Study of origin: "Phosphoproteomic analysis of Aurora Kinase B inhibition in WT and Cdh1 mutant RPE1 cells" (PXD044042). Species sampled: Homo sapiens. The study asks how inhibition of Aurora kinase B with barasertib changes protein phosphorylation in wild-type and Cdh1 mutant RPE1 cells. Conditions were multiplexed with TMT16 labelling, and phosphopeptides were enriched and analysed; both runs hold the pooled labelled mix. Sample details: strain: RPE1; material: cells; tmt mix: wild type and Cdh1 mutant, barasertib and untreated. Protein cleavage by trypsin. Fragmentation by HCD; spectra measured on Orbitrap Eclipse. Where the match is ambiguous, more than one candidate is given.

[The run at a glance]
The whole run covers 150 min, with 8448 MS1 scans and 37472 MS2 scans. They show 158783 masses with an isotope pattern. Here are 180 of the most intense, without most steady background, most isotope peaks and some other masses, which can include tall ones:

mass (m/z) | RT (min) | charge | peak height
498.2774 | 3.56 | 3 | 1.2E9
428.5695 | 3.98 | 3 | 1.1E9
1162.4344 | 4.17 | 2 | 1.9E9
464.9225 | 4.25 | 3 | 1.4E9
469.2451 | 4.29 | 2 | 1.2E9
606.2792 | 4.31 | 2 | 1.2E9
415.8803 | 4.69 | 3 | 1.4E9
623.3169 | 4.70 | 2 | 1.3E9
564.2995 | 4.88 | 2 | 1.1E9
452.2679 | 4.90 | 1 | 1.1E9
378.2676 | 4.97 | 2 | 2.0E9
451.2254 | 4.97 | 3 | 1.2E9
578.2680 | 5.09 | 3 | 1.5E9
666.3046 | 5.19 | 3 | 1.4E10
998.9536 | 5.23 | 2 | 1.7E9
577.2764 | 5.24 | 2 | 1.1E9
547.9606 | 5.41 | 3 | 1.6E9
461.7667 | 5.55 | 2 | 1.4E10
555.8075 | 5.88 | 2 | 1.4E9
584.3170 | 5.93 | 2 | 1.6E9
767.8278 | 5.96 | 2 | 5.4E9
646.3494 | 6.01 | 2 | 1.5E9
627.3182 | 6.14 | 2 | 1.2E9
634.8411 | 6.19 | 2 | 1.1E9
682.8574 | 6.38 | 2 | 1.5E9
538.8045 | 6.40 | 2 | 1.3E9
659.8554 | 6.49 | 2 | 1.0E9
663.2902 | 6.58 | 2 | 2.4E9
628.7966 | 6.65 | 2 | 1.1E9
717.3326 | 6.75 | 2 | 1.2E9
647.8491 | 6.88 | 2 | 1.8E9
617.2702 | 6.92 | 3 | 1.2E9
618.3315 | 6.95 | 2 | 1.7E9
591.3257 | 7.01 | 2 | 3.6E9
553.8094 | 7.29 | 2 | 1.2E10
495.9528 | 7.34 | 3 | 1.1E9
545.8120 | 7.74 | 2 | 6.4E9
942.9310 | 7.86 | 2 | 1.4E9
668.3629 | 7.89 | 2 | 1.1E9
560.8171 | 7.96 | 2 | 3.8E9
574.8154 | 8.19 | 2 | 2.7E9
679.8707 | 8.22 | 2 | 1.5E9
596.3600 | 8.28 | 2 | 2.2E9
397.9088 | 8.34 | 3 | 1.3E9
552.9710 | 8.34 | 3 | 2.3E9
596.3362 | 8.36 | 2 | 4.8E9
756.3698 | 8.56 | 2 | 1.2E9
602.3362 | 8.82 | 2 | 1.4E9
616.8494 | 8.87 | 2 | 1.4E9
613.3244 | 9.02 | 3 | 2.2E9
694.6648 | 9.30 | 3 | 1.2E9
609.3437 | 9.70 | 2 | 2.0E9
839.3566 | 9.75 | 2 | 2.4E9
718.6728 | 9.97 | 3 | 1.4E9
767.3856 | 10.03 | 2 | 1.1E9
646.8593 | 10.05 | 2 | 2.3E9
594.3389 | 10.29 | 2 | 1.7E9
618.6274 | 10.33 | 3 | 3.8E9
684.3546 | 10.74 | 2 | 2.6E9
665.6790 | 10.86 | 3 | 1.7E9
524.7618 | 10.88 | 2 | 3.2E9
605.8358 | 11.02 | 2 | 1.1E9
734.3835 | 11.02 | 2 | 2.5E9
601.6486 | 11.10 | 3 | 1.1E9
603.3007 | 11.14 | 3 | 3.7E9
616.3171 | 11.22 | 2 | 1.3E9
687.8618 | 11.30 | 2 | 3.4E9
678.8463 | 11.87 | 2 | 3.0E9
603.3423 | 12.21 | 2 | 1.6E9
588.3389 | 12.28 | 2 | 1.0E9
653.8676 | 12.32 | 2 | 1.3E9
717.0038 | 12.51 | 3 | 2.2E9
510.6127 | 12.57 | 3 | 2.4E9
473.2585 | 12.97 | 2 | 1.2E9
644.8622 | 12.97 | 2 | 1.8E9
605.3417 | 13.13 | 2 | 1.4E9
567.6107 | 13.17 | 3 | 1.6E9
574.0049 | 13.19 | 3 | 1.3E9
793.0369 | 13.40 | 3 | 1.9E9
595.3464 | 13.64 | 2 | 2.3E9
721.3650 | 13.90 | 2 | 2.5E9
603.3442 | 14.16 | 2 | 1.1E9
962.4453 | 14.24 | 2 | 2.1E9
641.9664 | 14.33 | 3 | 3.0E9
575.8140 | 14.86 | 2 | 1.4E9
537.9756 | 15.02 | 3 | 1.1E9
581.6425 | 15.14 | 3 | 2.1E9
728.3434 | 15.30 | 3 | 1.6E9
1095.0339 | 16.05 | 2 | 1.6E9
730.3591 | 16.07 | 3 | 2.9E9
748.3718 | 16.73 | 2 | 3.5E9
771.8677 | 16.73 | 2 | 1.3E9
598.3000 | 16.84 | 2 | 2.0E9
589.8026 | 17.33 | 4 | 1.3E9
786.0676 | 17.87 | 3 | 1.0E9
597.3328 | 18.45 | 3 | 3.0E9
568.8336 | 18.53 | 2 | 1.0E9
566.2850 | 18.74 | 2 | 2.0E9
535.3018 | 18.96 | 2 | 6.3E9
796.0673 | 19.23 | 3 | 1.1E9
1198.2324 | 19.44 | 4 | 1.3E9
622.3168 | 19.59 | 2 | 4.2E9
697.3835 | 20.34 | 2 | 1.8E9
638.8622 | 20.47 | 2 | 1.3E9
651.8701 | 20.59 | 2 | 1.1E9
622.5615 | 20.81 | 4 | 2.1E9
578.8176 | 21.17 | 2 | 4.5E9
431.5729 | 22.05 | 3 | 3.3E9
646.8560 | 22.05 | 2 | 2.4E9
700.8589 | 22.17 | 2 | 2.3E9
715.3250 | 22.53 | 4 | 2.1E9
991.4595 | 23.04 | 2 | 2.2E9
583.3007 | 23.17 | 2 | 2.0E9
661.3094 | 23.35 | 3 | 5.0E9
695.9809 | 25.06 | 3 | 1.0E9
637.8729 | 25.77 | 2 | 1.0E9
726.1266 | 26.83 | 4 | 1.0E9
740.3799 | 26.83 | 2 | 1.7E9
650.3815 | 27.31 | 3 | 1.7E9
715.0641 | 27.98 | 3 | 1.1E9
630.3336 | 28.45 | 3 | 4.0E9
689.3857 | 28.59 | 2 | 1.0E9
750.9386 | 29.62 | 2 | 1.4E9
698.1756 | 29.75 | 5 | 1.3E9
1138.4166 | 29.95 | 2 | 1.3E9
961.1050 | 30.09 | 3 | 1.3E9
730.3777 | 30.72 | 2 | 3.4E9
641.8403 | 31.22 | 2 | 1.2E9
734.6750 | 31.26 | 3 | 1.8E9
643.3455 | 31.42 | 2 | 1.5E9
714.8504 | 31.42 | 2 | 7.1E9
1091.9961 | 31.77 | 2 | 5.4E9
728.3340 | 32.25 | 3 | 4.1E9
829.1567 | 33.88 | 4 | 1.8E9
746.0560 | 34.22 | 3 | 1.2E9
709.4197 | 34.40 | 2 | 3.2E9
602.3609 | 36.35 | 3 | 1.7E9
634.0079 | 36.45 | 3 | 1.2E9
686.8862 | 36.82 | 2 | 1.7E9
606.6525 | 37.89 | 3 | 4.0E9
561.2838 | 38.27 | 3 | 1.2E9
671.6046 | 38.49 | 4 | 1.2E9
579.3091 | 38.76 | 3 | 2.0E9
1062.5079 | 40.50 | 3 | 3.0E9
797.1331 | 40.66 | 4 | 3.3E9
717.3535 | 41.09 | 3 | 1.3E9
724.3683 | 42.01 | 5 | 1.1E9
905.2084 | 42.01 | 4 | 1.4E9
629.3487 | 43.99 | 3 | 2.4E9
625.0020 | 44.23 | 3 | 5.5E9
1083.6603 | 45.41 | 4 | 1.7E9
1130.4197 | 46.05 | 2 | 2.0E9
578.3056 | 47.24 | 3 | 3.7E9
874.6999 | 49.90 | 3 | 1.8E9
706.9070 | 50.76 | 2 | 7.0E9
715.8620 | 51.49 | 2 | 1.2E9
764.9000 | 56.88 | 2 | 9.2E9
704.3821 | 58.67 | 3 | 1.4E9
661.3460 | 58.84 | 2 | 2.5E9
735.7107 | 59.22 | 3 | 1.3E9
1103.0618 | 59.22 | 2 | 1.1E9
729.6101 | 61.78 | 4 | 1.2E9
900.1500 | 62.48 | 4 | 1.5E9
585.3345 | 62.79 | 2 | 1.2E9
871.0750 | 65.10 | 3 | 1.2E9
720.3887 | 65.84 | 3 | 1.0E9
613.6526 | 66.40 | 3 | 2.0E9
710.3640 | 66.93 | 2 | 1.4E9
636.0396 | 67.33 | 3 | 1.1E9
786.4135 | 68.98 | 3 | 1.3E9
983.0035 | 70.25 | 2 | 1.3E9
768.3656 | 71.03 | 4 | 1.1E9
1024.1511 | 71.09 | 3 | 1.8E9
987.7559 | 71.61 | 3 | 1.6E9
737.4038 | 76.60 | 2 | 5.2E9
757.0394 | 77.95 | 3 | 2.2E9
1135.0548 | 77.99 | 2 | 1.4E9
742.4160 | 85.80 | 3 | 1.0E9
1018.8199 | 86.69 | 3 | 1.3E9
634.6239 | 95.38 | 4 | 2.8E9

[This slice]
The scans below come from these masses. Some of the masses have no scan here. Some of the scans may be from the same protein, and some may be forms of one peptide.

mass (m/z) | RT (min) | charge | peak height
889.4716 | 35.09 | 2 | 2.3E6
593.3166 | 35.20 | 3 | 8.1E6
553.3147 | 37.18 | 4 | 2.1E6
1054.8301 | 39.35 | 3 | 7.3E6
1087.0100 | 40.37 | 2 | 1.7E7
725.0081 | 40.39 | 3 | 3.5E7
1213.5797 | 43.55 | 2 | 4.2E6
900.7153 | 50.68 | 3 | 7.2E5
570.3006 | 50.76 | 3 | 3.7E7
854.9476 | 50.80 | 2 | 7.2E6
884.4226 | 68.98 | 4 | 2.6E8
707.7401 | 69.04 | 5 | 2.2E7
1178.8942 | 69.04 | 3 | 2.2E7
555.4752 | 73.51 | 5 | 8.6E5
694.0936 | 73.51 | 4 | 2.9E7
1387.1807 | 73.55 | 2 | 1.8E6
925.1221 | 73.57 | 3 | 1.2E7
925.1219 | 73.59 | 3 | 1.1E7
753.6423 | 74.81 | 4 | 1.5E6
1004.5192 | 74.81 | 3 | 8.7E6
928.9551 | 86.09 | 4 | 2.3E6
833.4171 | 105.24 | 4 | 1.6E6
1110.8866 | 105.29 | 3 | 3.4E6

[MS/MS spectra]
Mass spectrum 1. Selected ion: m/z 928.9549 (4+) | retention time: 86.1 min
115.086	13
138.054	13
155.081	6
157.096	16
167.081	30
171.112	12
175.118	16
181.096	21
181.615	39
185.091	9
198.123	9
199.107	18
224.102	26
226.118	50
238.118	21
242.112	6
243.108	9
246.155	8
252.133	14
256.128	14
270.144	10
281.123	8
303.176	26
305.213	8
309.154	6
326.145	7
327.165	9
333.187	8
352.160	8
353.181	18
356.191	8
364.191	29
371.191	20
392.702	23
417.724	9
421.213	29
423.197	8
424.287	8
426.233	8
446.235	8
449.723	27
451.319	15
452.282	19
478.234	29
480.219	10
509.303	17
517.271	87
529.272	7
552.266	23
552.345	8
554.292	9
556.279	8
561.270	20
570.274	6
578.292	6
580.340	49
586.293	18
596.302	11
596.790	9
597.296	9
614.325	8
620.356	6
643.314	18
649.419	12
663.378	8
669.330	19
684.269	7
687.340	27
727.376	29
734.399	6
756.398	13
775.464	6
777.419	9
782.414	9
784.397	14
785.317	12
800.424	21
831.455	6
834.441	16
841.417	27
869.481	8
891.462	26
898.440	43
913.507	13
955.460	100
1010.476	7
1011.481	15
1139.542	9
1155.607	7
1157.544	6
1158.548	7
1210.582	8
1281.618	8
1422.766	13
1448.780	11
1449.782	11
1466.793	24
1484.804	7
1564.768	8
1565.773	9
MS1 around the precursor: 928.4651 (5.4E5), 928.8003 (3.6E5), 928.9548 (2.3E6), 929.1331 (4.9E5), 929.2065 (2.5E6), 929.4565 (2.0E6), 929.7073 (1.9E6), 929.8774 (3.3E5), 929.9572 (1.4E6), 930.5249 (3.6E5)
Labelled peaks:
175.12  y1
224.10  int(GPS-H2O)
238.12  int(PSA-H2O)
242.11  int(GPS)
243.11  int(AGGG)
246.16  y2
252.13  int(PTA-H2O)
256.13  int(PSA)
270.14  int(PTA)
305.21  tag ion
309.15  int(TPQ-H2O)
327.17  int(TPQ)
333.19  y3
356.19  int(LNQ)
371.19  int(PTAT)
424.29  a1
426.23  int(PTLN)
452.28  b1
509.30  b2
517.27  y5
552.35  a3
554.29  int(PTLNQ)
561.27  y10-H2O²⁺
570.27  y10²⁺
580.34  b3
586.29  y6-H3PO4
596.30  int(PQPTAT)
663.38  b4-CH4SO
684.27  y6
687.34  y7-H3PO4
727.38  b4
756.40  a5
777.42  b6-CH4SO
784.40  b5
785.32  y7
800.42  y8-H3PO4
834.44  b7-CH4SO
841.42  b6
891.46  b8-CH4SO
898.44  b7
913.51  y9-H3PO4
955.46  b8
1011.48  y9
1139.54  b10
1155.61  y11-H3PO4
1210.58  b11
1281.62  b12
1466.79  y14-H3PO4
1564.77  y14
1565.77  y14 isotope
Candidate sequences:
* [TMTpro]-FGAM[Oxidation]GGGGPSAAGGGTPQPTATPTLNQLLTS[Phospho]PSSAR (confidence 98%)
Protein: AT-rich interactive domain-containing protein 1A (ARID1A, O14497)

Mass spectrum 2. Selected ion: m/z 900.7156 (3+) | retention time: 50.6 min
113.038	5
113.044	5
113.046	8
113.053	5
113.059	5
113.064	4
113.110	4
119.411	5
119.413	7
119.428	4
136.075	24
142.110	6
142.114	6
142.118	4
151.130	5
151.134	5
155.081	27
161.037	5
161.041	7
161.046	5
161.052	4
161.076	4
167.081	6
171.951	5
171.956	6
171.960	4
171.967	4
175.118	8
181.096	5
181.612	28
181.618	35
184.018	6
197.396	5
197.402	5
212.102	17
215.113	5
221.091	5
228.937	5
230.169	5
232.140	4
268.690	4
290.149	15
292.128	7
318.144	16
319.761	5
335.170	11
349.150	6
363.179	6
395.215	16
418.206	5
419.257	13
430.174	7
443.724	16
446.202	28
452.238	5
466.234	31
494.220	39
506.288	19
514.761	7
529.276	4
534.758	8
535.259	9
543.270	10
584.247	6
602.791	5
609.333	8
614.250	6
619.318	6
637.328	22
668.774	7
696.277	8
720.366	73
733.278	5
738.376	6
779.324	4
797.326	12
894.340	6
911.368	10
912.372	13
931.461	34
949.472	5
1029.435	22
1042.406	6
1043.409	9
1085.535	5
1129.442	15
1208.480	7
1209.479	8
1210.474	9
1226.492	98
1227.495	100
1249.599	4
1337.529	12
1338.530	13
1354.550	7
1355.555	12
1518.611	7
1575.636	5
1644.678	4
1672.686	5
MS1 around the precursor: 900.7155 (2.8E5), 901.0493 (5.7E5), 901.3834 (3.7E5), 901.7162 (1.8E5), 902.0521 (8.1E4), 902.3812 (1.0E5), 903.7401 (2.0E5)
Labelled peaks:
136.08  Y immonium
155.08  int(PG)
175.12  y1
212.10  int(PN)
215.11  y2-NH3
221.09  int(GY)
232.14  y2
292.13  int(YQ)
318.14  int(PGY)
349.15  int(GYQ)
363.18  y3
419.26  b1
430.17  int(PSMN)
446.20  int(PGYQ)
494.22  y4
506.29  b2
609.33  a3
619.32  b3-H2O
637.33  b3
668.77  y12-H2O²⁺
696.28  y6
720.37  b4-H3PO4
797.33  y7
894.34  y8-NH3
911.37  y8
931.46  b6-H3PO4
1029.44  b6
1042.41  y9
1085.54  b8-H3PO4
1129.44  y10
1208.48  y11-H2O
1209.48  y11-H2O isotope
1210.47  y11-H2O 2nd isotope
1226.49  y11
1227.50  y11 isotope
1337.53  y12-NH3
1338.53  y12-NH3 isotope
1354.55  y12
Candidate sequences:
* [TMTpro]-NSMT[Phospho]PNPGYQPSMNTSDMMGR (confidence 99%)
Protein: AT-rich interactive domain-containing protein 1A (ARID1A, O14497)

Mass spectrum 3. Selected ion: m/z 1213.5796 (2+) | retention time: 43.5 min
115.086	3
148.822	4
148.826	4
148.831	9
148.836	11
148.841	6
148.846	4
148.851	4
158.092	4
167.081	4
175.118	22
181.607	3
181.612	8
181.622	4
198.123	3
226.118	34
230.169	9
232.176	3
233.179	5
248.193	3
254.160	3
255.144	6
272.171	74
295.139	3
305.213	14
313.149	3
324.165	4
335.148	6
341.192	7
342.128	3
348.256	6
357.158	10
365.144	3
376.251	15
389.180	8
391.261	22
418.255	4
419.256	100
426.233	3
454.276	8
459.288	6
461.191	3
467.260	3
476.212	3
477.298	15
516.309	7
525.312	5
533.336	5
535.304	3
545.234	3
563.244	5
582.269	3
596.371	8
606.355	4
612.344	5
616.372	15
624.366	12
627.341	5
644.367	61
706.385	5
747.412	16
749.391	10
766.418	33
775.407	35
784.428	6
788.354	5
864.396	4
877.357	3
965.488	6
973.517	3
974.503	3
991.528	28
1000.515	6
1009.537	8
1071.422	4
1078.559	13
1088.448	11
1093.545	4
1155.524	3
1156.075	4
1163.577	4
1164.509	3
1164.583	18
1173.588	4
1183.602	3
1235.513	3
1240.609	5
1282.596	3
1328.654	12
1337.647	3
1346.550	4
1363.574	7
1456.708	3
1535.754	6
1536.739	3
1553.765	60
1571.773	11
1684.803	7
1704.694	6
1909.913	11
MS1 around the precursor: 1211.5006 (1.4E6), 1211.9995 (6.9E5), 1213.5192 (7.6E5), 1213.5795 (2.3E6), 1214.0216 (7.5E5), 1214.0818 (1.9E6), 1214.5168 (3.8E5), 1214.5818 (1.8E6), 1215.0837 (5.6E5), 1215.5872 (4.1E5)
Labelled peaks:
158.09  y1-NH3
175.12  y1
198.12  int(PQ-CO)
226.12  int(PQ)
254.16  y2-H2O
255.14  y2-NH3
272.17  y2
295.14  int(SPQ-H2O)
305.21  tag ion
313.15  int(SPQ)
341.19  y3-H3PO4
357.16  int(PQM)
389.18  int(PQY)
391.26  a1
419.26  b1
426.23  int(PGSAL)
454.28  y4-H3PO4
476.21  int(PQYS)
516.31  b2
525.31  y5-H3PO4
563.24  int(PQYSS)
582.27  int(PQMPQ)
612.34  y6-H3PO4
616.37  a3
627.34  b3-NH3
644.37  b3
747.41  a4
766.42  y8-H3PO4
775.41  b4
864.40  y8
991.53  y10-H3PO4
1000.52  b6
1078.56  y11-H3PO4
1163.58  b7
1164.58  parent-H3PO4²⁺
1328.65  y13-H3PO4
1337.65  b9
1456.71  y14-H3PO4
1553.77  y15-H3PO4
1684.80  y16-H3PO4
1909.91  y18-H3PO4
Candidate sequences:
* [TMTpro]-NPQMPQYSSPQPGSALS[Phospho]PR (confidence 99%)
Protein: AT-rich interactive domain-containing protein 1A (ARID1A, O14497)

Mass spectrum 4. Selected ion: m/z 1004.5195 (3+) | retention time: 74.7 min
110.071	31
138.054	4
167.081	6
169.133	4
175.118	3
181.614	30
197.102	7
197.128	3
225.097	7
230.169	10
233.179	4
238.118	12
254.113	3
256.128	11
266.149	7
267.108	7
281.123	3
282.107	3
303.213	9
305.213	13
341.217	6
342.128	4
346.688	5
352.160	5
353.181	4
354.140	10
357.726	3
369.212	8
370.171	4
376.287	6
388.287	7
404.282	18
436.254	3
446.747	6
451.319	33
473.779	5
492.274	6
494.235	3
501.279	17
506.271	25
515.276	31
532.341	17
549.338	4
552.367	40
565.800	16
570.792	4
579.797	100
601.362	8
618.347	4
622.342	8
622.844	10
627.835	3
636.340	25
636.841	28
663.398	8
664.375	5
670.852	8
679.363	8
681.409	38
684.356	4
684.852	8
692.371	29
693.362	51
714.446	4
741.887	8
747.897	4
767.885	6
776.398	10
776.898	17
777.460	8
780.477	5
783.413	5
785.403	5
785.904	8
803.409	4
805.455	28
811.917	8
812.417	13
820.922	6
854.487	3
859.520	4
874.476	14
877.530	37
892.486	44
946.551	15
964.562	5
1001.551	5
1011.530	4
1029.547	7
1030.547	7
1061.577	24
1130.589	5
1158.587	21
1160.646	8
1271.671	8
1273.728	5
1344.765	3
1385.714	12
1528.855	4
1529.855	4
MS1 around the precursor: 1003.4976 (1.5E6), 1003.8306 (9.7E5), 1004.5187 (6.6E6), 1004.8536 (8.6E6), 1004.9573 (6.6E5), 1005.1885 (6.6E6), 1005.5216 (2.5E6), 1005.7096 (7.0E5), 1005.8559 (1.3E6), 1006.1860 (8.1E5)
Labelled peaks:
110.07  H immonium
169.13  int(PV-CO)
197.10  int(SH-CO)
197.13  int(PV)
225.10  int(SH)
238.12  int(PSA-H2O)
256.13  int(PSA)
267.11  int(HE)
305.21  tag ion
354.14  int(SHE)
369.21  int(PSAI)
370.17  int(NPSA)
376.29  a1
404.28  b1
451.32  y1
473.78  y6-H3PO4²⁺
494.24  int(HEIN)
506.27  b6-H2O²⁺
515.28  b6²⁺
532.34  b2
552.37  y2
570.79  b7-H2O²⁺
579.80  b7²⁺
636.34  b8²⁺
636.84  b8²⁺ isotope
663.40  y3-H2O
664.38  a3
681.41  y3
684.36  b9-H2O²⁺
684.85  b9-NH3²⁺
692.37  b3
693.36  b9²⁺
741.89  b10²⁺
776.40  b11-H2O²⁺
776.90  b11-H2O²⁺ isotope
777.46  a4
780.48  y4
785.40  b11²⁺
785.90  b11²⁺ isotope
805.46  b4
811.92  b12-H2O²⁺
812.42  b12-H2O²⁺ isotope
820.92  b12²⁺
859.52  y5-H2O
874.48  b5-H2O
877.53  y5
892.49  b5
946.55  y6-H3PO4
1001.55  a6
1011.53  b6-H2O
1029.55  b6
1030.55  b6 isotope
1061.58  y7-H3PO4
1130.59  a7
1158.59  b7
1160.65  y8-H3PO4
1271.67  b8
1273.73  y9-H3PO4
1344.77  y10-H3PO4
1385.71  b9
1528.86  y12-H3PO4
1529.86  y12-H3PO4 isotope
Candidate sequences:
* [TMTpro]-VQC[Carbamidomethyl]ISHEINPSAIVDS[Phospho]PVETK[TMTpro] (confidence 99%)
Protein: Serine/threonine-protein kinase Nek1 (NEK1, Q96PY6)

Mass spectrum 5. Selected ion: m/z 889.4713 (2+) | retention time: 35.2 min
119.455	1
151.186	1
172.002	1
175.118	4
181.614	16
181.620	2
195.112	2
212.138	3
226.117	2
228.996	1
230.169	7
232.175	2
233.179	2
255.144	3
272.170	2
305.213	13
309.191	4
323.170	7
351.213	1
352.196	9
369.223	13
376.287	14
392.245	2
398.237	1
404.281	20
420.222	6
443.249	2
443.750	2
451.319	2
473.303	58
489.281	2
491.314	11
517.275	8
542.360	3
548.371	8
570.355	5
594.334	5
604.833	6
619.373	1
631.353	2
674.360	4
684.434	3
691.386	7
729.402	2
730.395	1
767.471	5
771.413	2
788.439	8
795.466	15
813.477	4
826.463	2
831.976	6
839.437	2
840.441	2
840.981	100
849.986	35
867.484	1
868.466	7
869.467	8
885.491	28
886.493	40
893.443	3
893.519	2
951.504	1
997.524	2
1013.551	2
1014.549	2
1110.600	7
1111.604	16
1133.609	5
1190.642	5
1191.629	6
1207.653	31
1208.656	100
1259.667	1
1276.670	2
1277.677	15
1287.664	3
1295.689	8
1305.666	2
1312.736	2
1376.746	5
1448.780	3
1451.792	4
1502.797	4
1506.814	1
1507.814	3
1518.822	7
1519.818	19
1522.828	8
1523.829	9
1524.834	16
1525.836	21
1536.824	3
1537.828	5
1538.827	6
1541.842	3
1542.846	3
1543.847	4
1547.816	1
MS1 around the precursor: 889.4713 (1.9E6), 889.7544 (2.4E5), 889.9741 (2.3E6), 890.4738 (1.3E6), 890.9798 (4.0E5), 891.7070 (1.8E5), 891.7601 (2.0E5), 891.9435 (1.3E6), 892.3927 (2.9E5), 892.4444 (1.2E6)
Labelled peaks:
175.12  y1
255.14  y2-NH3
272.17  y2
305.21  tag ion
323.17  int(PPQ)
351.21  y3-H2O
352.20  y3-NH3
369.22  y3
376.29  a1
404.28  b1
420.22  int(PPQP)
443.25  y8²⁺
443.75  y8²⁺ isotope
473.30  b2-H3PO4
517.28  int(PPQPP)
570.36  b3-H3PO4
594.33  y5
674.36  y6-NH3
691.39  y6
771.41  y7-NH3
788.44  y7
795.47  b5-H3PO4
868.47  y8-NH3
885.49  y8
893.44  b5
1013.55  y9
1014.55  y9 isotope
1110.60  y10
1207.65  y11
1276.67  y12-H3PO4
Candidate sequences:
* [TMTpro]-VS[Phospho]PPQPPPPQPPR (confidence 99%)
Protein: Isoform 5 of Splicing factor 1 (SF1, Q15637-5)

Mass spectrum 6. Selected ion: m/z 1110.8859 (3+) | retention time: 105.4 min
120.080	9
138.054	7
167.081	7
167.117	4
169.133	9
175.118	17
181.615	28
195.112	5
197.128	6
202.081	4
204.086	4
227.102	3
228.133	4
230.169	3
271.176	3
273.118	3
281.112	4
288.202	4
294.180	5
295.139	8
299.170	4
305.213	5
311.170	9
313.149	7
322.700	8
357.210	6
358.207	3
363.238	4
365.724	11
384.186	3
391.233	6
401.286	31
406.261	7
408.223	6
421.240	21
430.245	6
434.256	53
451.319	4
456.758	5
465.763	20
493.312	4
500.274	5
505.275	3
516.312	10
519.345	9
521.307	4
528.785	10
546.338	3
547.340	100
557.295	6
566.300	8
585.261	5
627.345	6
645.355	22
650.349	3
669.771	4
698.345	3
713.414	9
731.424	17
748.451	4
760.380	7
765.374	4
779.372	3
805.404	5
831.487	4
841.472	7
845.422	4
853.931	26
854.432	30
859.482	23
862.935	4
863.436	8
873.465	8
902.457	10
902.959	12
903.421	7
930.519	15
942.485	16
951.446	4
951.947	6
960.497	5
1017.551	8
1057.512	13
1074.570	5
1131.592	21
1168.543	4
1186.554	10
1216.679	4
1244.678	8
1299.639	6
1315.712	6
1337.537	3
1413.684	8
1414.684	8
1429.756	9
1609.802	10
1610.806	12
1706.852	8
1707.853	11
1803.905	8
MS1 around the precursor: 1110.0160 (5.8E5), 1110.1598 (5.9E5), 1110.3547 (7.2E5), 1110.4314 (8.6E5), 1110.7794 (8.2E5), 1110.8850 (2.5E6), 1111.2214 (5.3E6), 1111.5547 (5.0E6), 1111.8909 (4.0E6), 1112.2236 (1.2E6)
Labelled peaks:
167.12  int(PP-CO)
169.13  int(PV-CO)
175.12  y1
195.11  int(PP)
197.13  int(PV)
202.08  int(SGG)
228.13  int(NL)
271.18  y2-NH3
273.12  int(ASGG)
288.20  y2
294.18  int(PPV)
295.14  int(PSQ-H2O)
299.17  int(LAN)
305.21  tag ion
311.17  int(PVN)
313.15  int(PSQ)
384.19  int(PSQA)
391.23  int(PPPV)
401.29  y3
406.26  a1
408.22  int(PPVN)
434.26  b1
505.28  int(PPPVN)
516.31  y4
519.35  a2
521.31  int(PPVNL)
547.34  b2
627.35  y5-H2O
645.36  y5
650.35  int(PPVNLE)
713.41  b4-H2O
731.42  b4
760.38  y6
805.40  y14-H3PO4²⁺
831.49  a5
841.47  b5-H2O
853.93  y15-H3PO4²⁺
854.43  y15-H3PO4²⁺ isotope
859.48  b5
873.47  y7
902.46  y16-H3PO4²⁺
902.96  y16-H3PO4²⁺ isotope
930.52  b6
942.49  y8-H3PO4
951.45  y16²⁺
951.95  y16²⁺ isotope
1017.55  b7
1057.51  y9-H3PO4
1074.57  b8
1131.59  b9
1186.55  y10-H3PO4
1216.68  a10
1244.68  b10
1299.64  y11-H3PO4
1315.71  b11
1413.68  y12-H3PO4
1414.68  y12-H3PO4 isotope
1429.76  b12
1609.80  y14-H3PO4
1610.81  y14-H3PO4 isotope
1706.85  y15-H3PO4
1707.85  y15-H3PO4 isotope
1803.91  y16-H3PO4
Candidate sequences:
* [TMTpro]-ELPSQASGGLANPPPVNLEDS[Phospho]LDEDLIR (confidence 99%)
Protein: Ubinuclein-1 (UBN1, Q9NPG3)

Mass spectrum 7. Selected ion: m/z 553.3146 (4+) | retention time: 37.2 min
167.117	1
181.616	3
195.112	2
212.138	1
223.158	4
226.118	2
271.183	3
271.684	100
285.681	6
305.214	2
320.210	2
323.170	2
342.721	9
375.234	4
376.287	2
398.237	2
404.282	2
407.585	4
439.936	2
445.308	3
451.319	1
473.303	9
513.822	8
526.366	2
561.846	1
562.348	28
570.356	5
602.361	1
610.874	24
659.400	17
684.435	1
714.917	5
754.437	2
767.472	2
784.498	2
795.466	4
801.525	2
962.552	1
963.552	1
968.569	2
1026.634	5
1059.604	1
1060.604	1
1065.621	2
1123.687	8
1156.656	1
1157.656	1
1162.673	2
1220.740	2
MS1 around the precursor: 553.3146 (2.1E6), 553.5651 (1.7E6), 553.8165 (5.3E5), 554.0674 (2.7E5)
Relative to scan 5, this peptide measures about 432.30 Da heavier. Shared peaks include scan 5's b1. Shifted by that mass, divided by the ion's charge: scan 5's y3 to 801.53 (y4 here), y5 to 1026.63 (y6 here), y6 to 1123.69 (y7 here), y7 to 1220.74 (y8 here), y8²⁺ to 659.40 (y9²⁺ here).
Labelled peaks:
167.12  int(PP-CO)
195.11  int(PP)
226.12  int(PQ)
305.21  tag ion
323.17  int(PPQ)
375.23  y7³⁺
376.29  a1
404.28  b1
407.59  y8³⁺
439.94  y9³⁺
451.32  y1
473.30  b2-H3PO4
513.82  y6²⁺
562.35  y7²⁺
570.36  b3-H3PO4
602.36  y8-NH3²⁺
610.87  y8²⁺
659.40  y9²⁺
714.92  y10-NH3²⁺
784.50  y4-NH3
795.47  b5-H3PO4
801.53  y4
1026.63  y6
1123.69  y7
1220.74  y8
Candidate sequences:
* [TMTpro]-VS[Phospho]PPQPPPPQPPRK[TMTpro] (confidence 99%)
Protein: Isoform 5 of Splicing factor 1 (SF1, Q15637-5)

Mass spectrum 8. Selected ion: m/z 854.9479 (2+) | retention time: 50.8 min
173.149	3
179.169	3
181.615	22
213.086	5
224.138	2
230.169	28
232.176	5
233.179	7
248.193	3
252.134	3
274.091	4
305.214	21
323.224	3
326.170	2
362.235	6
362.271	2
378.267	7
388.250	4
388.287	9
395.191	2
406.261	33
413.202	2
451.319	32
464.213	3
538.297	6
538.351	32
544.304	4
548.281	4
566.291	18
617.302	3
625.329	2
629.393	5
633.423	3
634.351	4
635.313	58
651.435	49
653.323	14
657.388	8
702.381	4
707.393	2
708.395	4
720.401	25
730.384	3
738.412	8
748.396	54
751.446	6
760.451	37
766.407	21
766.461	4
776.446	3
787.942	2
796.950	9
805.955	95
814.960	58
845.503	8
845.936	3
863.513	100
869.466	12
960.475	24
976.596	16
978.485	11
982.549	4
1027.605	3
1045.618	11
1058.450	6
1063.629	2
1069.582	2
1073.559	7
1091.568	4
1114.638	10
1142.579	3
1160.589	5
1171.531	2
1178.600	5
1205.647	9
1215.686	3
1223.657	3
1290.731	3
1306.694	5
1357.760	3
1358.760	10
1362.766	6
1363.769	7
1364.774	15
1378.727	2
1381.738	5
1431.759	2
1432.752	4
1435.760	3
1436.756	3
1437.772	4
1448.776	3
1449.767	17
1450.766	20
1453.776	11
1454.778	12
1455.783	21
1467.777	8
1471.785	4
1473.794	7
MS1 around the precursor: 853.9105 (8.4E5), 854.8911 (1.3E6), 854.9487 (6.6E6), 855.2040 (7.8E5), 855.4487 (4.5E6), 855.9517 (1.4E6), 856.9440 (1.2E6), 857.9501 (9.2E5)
Labelled peaks:
213.09  int(PD)
305.21  tag ion
326.17  int(LPD)
378.27  a1
406.26  b1
413.20  int(PDLS)
451.32  y1
538.30  a2
538.35  y2
548.28  b2-H2O
566.29  b2
633.42  y3-H2O
635.31  b3-H3PO4
651.44  y3
748.40  b4-H3PO4
766.46  y4
805.96  parent-H3PO4²⁺
845.50  y5-H2O
845.94  parent-H2O²⁺
863.51  y5
960.48  b6-H3PO4
976.60  y6
1045.62  y7-H3PO4
1058.45  b6
1073.56  b7-H3PO4
1160.59  b8-H3PO4
1171.53  b7
1205.65  y8-H3PO4
Candidate sequences:
* [TMTpro]-TC[Carbamidomethyl]S[Phospho]LPDLSK[TMTpro] (confidence 99%)
Protein: Serine/threonine-protein kinase Nek1 (NEK1, Q96PY6)

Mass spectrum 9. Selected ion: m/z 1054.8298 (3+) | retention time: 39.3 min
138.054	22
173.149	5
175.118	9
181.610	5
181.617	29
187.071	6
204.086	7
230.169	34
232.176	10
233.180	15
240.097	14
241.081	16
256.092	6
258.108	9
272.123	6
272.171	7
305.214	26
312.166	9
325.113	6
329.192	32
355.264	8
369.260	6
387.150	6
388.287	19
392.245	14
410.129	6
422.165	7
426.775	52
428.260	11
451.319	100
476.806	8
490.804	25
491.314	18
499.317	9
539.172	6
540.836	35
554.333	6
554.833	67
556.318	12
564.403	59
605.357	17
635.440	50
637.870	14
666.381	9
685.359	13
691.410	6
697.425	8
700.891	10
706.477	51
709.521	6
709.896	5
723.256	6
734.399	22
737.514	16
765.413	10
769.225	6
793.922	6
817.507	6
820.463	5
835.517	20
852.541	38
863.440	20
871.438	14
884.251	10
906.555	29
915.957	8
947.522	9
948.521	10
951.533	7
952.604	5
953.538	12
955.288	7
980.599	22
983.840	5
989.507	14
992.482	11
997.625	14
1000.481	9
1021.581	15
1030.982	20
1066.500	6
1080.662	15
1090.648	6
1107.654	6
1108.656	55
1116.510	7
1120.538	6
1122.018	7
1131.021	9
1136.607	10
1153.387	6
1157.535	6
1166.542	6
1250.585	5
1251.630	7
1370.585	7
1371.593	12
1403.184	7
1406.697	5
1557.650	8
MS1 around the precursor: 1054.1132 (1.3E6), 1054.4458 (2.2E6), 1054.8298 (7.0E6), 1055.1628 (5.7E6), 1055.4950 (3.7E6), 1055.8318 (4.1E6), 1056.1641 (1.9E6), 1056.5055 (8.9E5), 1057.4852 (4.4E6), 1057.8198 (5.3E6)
Labelled peaks: no ion series assigned
Candidate sequences: unassigned

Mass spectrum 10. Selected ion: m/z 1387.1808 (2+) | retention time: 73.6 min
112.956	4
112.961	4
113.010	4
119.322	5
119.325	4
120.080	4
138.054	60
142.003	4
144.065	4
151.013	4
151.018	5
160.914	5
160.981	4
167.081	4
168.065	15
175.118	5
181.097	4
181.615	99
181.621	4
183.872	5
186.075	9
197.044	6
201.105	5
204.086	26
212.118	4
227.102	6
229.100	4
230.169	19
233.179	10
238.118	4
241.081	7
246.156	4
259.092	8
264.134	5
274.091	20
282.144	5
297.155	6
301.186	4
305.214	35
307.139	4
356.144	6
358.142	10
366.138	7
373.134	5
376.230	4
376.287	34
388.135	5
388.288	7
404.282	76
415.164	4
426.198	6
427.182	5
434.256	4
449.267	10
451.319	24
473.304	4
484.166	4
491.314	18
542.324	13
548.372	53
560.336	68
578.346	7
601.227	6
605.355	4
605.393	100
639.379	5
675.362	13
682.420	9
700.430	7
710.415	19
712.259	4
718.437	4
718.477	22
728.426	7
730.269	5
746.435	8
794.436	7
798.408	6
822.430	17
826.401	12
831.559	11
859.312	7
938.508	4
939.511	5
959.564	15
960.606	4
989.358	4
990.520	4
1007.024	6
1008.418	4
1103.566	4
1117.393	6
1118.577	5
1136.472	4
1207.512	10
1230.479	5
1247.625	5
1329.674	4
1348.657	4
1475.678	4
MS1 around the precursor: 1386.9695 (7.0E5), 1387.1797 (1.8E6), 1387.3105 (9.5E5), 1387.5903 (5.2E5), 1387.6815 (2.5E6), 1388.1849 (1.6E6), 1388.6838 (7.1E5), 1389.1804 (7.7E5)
Labelled peaks:
305.21  tag ion
358.14  int(PME)
373.13  int(EGGE)
376.29  a1
388.14  int(EEE)
404.28  b1
415.16  int(PMEG)
451.32  y1
473.30  b2-H2O
491.31  b2
548.37  y2
560.34  b3-H3PO4
601.23  int(PMEGGE)
605.39  y3
718.48  y4
728.43  b5-H3PO4
798.41  a5
826.40  b5
831.56  y5
960.61  y6
Candidate sequences:
* [TMTpro]-VSS[Phospho]PAPMEGGEEEEELLGPK[TMTpro] (confidence 98%)
Protein: AT-rich interactive domain-containing protein 1A (ARID1A, O14497)

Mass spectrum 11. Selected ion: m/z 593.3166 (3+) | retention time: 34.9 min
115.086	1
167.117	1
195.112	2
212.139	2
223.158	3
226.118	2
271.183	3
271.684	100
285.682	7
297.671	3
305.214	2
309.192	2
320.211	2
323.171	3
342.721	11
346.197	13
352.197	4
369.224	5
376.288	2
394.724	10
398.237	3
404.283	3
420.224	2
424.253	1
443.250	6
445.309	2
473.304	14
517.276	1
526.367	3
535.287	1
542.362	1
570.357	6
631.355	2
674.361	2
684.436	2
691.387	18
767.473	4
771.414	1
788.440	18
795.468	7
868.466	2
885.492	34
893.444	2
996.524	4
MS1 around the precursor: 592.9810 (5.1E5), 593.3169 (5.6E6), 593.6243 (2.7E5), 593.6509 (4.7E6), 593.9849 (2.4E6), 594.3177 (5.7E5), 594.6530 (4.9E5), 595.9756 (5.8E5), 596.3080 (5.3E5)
Same neutral mass as scan 5, in a different charge state and at about the same time. Shared peaks include scan 5's b1, b5, y3, y6, y7, y8 and y8²⁺.
Labelled peaks:
167.12  int(PP-CO)
195.11  int(PP)
226.12  int(PQ)
297.67  y5²⁺
305.21  tag ion
323.17  int(PPQ)
346.20  y6²⁺
352.20  y3-NH3
369.22  y3
376.29  a1
394.72  y7²⁺
404.28  b1
420.22  int(PPQP)
443.25  y8²⁺
473.30  b2-H3PO4
517.28  int(PPQPP)
570.36  b3-H3PO4
674.36  y6-NH3
691.39  y6
771.41  y7-NH3
788.44  y7
795.47  b5-H3PO4
868.47  y8-NH3
885.49  y8
893.44  b5
996.52  y9-NH3
Candidate sequences:
* [TMTpro]-VS[Phospho]PPQPPPPQPPR (confidence 99%)
Protein: Isoform 5 of Splicing factor 1 (SF1, Q15637-5)

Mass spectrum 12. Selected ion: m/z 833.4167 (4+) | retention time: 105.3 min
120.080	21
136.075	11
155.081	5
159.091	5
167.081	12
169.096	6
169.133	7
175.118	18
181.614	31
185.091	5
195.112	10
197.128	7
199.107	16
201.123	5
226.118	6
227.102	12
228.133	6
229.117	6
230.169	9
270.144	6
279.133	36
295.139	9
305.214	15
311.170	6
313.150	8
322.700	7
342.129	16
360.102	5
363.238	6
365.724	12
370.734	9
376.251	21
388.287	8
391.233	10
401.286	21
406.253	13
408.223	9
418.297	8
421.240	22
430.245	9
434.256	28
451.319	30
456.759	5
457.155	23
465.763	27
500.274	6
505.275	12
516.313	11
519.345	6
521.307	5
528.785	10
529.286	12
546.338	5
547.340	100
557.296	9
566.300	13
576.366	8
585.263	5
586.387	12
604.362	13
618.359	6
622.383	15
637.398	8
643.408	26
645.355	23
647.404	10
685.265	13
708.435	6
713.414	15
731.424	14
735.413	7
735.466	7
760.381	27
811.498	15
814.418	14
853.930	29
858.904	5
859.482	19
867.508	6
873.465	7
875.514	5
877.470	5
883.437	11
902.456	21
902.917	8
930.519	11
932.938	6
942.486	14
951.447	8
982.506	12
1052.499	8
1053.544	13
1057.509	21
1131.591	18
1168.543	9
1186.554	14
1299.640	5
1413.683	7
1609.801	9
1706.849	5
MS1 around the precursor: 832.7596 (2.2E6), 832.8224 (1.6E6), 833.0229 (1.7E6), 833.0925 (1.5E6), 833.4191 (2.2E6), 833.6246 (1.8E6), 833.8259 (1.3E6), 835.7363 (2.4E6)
Same neutral mass as scan 6, in a different charge state and at about the same time. Recurring here: scan 6's b9, y1, y3, y4, y5, y6, y7 and y16²⁺.
Labelled peaks:
175.12  y1
228.13  int(GGL)
295.14  int(PSQ-H2O)
305.21  tag ion
311.17  int(PVN)
313.15  int(PSQ)
360.10  int(DED)
391.23  int(PPPV)
401.29  y3
408.22  int(PPVN)
434.26  b1
505.28  int(PPPVN)
516.31  y4
519.35  a2
521.31  int(PPVNL)
547.34  b2
618.36  int(PPPVNL)
645.36  y5
713.41  b4-H2O
731.42  b4
760.38  y6
853.93  y15-H3PO4²⁺
859.48  b5
873.47  y7
902.46  y16-H3PO4²⁺
902.92  y15²⁺
930.52  b6
942.49  y8-H3PO4
951.45  y16²⁺
1057.51  y9-H3PO4
1131.59  b9
1186.55  y10-H3PO4
1299.64  y11-H3PO4
1413.68  y12-H3PO4
1609.80  y14-H3PO4
1706.85  y15-H3PO4
Candidate sequences:
* [TMTpro]-ELPSQASGGLANPPPVNLEDS[Phospho]LDEDLIR (confidence 99%)
Protein: Ubinuclein-1 (UBN1, Q9NPG3)

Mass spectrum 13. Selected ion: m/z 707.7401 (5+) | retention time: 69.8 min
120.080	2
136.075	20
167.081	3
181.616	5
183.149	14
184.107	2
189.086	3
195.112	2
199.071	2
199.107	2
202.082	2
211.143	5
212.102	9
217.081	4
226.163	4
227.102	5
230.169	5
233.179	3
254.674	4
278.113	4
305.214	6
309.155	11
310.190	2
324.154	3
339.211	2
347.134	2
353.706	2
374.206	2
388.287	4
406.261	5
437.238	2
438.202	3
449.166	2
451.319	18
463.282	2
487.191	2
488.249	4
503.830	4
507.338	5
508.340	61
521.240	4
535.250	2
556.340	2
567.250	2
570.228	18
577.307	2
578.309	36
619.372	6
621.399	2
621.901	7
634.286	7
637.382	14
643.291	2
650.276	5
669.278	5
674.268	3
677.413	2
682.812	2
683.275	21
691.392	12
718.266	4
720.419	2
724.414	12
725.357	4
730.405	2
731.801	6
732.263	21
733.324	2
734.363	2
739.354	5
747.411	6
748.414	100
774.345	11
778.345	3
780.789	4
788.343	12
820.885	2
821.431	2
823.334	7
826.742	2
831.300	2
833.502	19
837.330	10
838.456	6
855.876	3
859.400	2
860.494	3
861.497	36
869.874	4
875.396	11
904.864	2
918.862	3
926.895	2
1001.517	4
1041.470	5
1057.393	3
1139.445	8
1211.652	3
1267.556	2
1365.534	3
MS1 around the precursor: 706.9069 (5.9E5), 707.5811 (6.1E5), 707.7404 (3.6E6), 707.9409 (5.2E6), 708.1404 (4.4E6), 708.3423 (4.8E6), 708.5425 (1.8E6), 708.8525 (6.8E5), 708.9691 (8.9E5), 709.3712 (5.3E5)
Labelled peaks:
136.08  Y immonium
183.15  int(IP-CO)
184.11  int(PN-CO)
189.09  int(SE-CO)
195.11  int(PP)
199.07  int(SE-H2O)
199.11  int(PE-CO)
202.08  int(NS)
211.14  int(IP)
212.10  int(PN)
217.08  int(SE)
226.16  y1²⁺
227.10  int(PE)
254.67  y2²⁺
278.11  int(YN)
305.21  tag ion
309.16  int(PPN)
310.19  y3-H2O²⁺
324.15  int(PEP)
353.71  y4-H2O²⁺
374.21  int(PIY)
406.26  b1
437.24  int(PEPI)
451.32  y1
463.28  b2
488.25  int(PIYN)
508.34  y2
535.25  int(PPNPE)
578.31  b3
619.37  y3-H2O
637.38  y3
650.28  int(PPNPED)
691.39  b4
720.42  a5
724.41  y4
730.41  b5-H2O
748.41  b5
821.43  y5-NH3
833.50  a6
838.46  y5
861.50  b6
1001.52  y6
1211.65  y8
Candidate sequences:
* [TMTpro]-TGDLGIPPNPEDRS[Phospho]PS[Phospho]PEPIYNSEGK[TMTpro] (confidence 99%)
Protein: Isoform 5 of Splicing factor 1 (SF1, Q15637-5) (or a close relative)

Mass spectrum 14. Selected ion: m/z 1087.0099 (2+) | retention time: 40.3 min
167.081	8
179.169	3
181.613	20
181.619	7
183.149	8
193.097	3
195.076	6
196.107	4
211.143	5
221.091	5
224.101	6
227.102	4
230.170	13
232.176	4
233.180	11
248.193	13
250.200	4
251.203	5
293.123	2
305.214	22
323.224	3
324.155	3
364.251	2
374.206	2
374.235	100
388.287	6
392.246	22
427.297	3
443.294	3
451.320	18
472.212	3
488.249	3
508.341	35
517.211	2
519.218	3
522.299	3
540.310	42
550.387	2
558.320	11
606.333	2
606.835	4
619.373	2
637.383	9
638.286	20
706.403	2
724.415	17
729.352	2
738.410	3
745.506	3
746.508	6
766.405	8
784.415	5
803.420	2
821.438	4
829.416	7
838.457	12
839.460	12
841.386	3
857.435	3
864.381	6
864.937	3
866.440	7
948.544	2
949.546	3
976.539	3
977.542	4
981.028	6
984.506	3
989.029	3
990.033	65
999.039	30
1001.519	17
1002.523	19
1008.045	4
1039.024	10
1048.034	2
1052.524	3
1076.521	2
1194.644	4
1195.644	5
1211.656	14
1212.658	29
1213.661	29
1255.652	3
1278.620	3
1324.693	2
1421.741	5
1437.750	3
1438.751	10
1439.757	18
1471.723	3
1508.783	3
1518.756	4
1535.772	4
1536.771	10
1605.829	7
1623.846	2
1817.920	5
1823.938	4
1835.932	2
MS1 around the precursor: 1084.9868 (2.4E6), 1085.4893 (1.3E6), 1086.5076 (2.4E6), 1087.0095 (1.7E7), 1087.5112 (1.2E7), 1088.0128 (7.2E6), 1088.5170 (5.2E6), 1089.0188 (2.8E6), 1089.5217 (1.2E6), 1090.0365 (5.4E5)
Relative to scan 13, this peptide measures about 1361.66 Da lighter. The peaks in common include scan 13's y1, y2, y3, y4, y5, y6 and y8.
Labelled peaks:
305.21  tag ion
451.32  y1
472.21  b1
508.34  y2
606.33  y8²⁺
619.37  y3-H2O
637.38  y3
638.29  b3-H3PO4
706.40  y4-H2O
724.42  y4
821.44  y5-NH3
838.46  y5
839.46  y5 isotope
864.38  b5-H3PO4
1001.52  y6
1002.52  y6 isotope
1211.66  y8
1437.75  y10
Candidate sequences:
* [TMTpro]-S[Phospho]PS[Phospho]PEPIYNSEGK[TMTpro] (confidence 99%)
Protein: Isoform 5 of Splicing factor 1 (SF1, Q15637-5) (or a close relative)

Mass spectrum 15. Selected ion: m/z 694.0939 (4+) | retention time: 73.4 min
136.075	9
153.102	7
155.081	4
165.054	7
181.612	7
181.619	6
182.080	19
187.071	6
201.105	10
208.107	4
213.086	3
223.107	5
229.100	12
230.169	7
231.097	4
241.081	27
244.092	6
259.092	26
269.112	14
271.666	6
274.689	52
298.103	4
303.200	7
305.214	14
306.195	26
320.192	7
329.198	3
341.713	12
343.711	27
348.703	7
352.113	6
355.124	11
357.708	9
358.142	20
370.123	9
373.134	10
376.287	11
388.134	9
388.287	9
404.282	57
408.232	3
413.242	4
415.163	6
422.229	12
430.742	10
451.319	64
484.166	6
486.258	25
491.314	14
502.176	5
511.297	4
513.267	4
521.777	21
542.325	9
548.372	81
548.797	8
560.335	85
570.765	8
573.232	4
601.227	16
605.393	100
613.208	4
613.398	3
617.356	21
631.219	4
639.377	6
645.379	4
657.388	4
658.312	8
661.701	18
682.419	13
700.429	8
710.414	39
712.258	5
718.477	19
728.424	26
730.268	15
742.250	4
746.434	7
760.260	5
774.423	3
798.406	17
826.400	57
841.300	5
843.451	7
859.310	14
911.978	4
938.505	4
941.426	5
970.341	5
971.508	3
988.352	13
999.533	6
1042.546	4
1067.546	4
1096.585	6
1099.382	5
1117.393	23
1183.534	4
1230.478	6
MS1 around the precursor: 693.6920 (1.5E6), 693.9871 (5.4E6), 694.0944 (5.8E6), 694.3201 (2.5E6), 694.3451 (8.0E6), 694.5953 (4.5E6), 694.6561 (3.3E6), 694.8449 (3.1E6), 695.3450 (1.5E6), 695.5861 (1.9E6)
Same neutral mass as scan 10, at another charge and at about the same time. Recurring here: scan 10's b1, b2, b5, y1, y2, y3 and y4.
Labelled peaks:
155.08  int(GP)
187.07  int(EG)
201.11  int(PM-CO)
229.10  int(PM)
231.10  int(EE-CO)
241.08  int(EE-H2O)
244.09  int(EGG)
259.09  int(EE)
274.69  y2²⁺
303.20  y3²⁺
305.21  tag ion
358.14  int(PME)
370.12  int(EEE-H2O)
373.13  int(EGGE)
376.29  a1
388.13  int(EEE)
404.28  b1
415.16  int(PMEG)
451.32  y1
491.31  b2
548.37  y2
560.34  b3-H3PO4
601.23  int(PMEGGE)
605.39  y3
657.39  b4-H3PO4
658.31  b3
718.48  y4
728.42  b5-H3PO4
798.41  a5
826.40  b5
1183.53  b8
Candidate sequences:
* [TMTpro]-VSS[Phospho]PAPMEGGEEEEELLGPK[TMTpro] (confidence 98%)
Protein: AT-rich interactive domain-containing protein 1A (ARID1A, O14497)

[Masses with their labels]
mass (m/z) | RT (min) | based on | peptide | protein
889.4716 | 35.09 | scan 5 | [TMTpro]-VS[Phospho]PPQPPPPQPPR | SF1
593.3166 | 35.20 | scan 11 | [TMTpro]-VS[Phospho]PPQPPPPQPPR | SF1
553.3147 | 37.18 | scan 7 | [TMTpro]-VS[Phospho]PPQPPPPQPPRK[TMTpro] | SF1
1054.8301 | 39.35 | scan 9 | no label | -
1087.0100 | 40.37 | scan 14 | [TMTpro]-S[Phospho]PS[Phospho]PEPIYNSEGK[TMTpro] | SF1 (or a close relative)
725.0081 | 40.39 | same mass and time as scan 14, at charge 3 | [TMTpro]-S[Phospho]PS[Phospho]PEPIYNSEGK[TMTpro] | SF1 (or a close relative)
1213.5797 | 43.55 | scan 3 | [TMTpro]-NPQMPQYSSPQPGSALS[Phospho]PR | ARID1A
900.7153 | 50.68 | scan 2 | [TMTpro]-NSMT[Phospho]PNPGYQPSMNTSDMMGR | ARID1A
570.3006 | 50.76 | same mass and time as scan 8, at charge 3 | [TMTpro]-TC[Carbamidomethyl]S[Phospho]LPDLSK[TMTpro] | NEK1
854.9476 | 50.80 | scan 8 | [TMTpro]-TC[Carbamidomethyl]S[Phospho]LPDLSK[TMTpro] | NEK1
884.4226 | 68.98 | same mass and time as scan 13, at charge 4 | [TMTpro]-TGDLGIPPNPEDRS[Phospho]PS[Phospho]PEPIYNSEGK[TMTpro] | SF1 (or a close relative)
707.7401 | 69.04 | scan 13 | [TMTpro]-TGDLGIPPNPEDRS[Phospho]PS[Phospho]PEPIYNSEGK[TMTpro] | SF1 (or a close relative)
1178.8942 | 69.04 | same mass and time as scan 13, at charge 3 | [TMTpro]-TGDLGIPPNPEDRS[Phospho]PS[Phospho]PEPIYNSEGK[TMTpro] | SF1 (or a close relative)
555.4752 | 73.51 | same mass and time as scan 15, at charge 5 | [TMTpro]-VSS[Phospho]PAPMEGGEEEEELLGPK[TMTpro] | ARID1A
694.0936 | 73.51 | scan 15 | [TMTpro]-VSS[Phospho]PAPMEGGEEEEELLGPK[TMTpro] | ARID1A
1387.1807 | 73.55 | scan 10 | [TMTpro]-VSS[Phospho]PAPMEGGEEEEELLGPK[TMTpro] | ARID1A
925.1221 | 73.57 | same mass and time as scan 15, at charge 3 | [TMTpro]-VSS[Phospho]PAPMEGGEEEEELLGPK[TMTpro] | ARID1A
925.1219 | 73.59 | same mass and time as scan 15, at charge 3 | [TMTpro]-VSS[Phospho]PAPMEGGEEEEELLGPK[TMTpro] | ARID1A
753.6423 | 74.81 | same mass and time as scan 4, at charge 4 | [TMTpro]-VQC[Carbamidomethyl]ISHEINPSAIVDS[Phospho]PVETK[TMTpro] | NEK1
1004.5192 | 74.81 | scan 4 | [TMTpro]-VQC[Carbamidomethyl]ISHEINPSAIVDS[Phospho]PVETK[TMTpro] | NEK1
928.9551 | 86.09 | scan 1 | [TMTpro]-FGAM[Oxidation]GGGGPSAAGGGTPQPTATPTLNQLLTS[Phospho]PSSAR | ARID1A
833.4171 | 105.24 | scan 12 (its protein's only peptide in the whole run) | [TMTpro]-ELPSQASGGLANPPPVNLEDS[Phospho]LDEDLIR | UBN1 (rests on one peptide)
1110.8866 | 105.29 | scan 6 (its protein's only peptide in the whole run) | [TMTpro]-ELPSQASGGLANPPPVNLEDS[Phospho]LDEDLIR | UBN1 (rests on one peptide)

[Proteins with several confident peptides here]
- Scans 1, 2, 3, 10 and 15: 4 peptides of AT-rich interactive domain-containing protein 1A (ARID1A, O14497). These scans cover residues 271-306, 756-774, 1203-1223 and 1753-1772 of its 2285 residues.
- Scans 4 and 8: 2 peptides of Serine/threonine-protein kinase Nek1 (NEK1, Q96PY6). These scans cover residues 853-873 and 1050-1058 of its 1258 residues.
- Scans 5, 7, 11, 13 and 14: 4 peptides of Isoform 5 of Splicing factor 1 (SF1, Q15637-5). These scans cover residues 111-124 and 192-217 of its 673 residues. 2 of the peptides could also come from a close relative.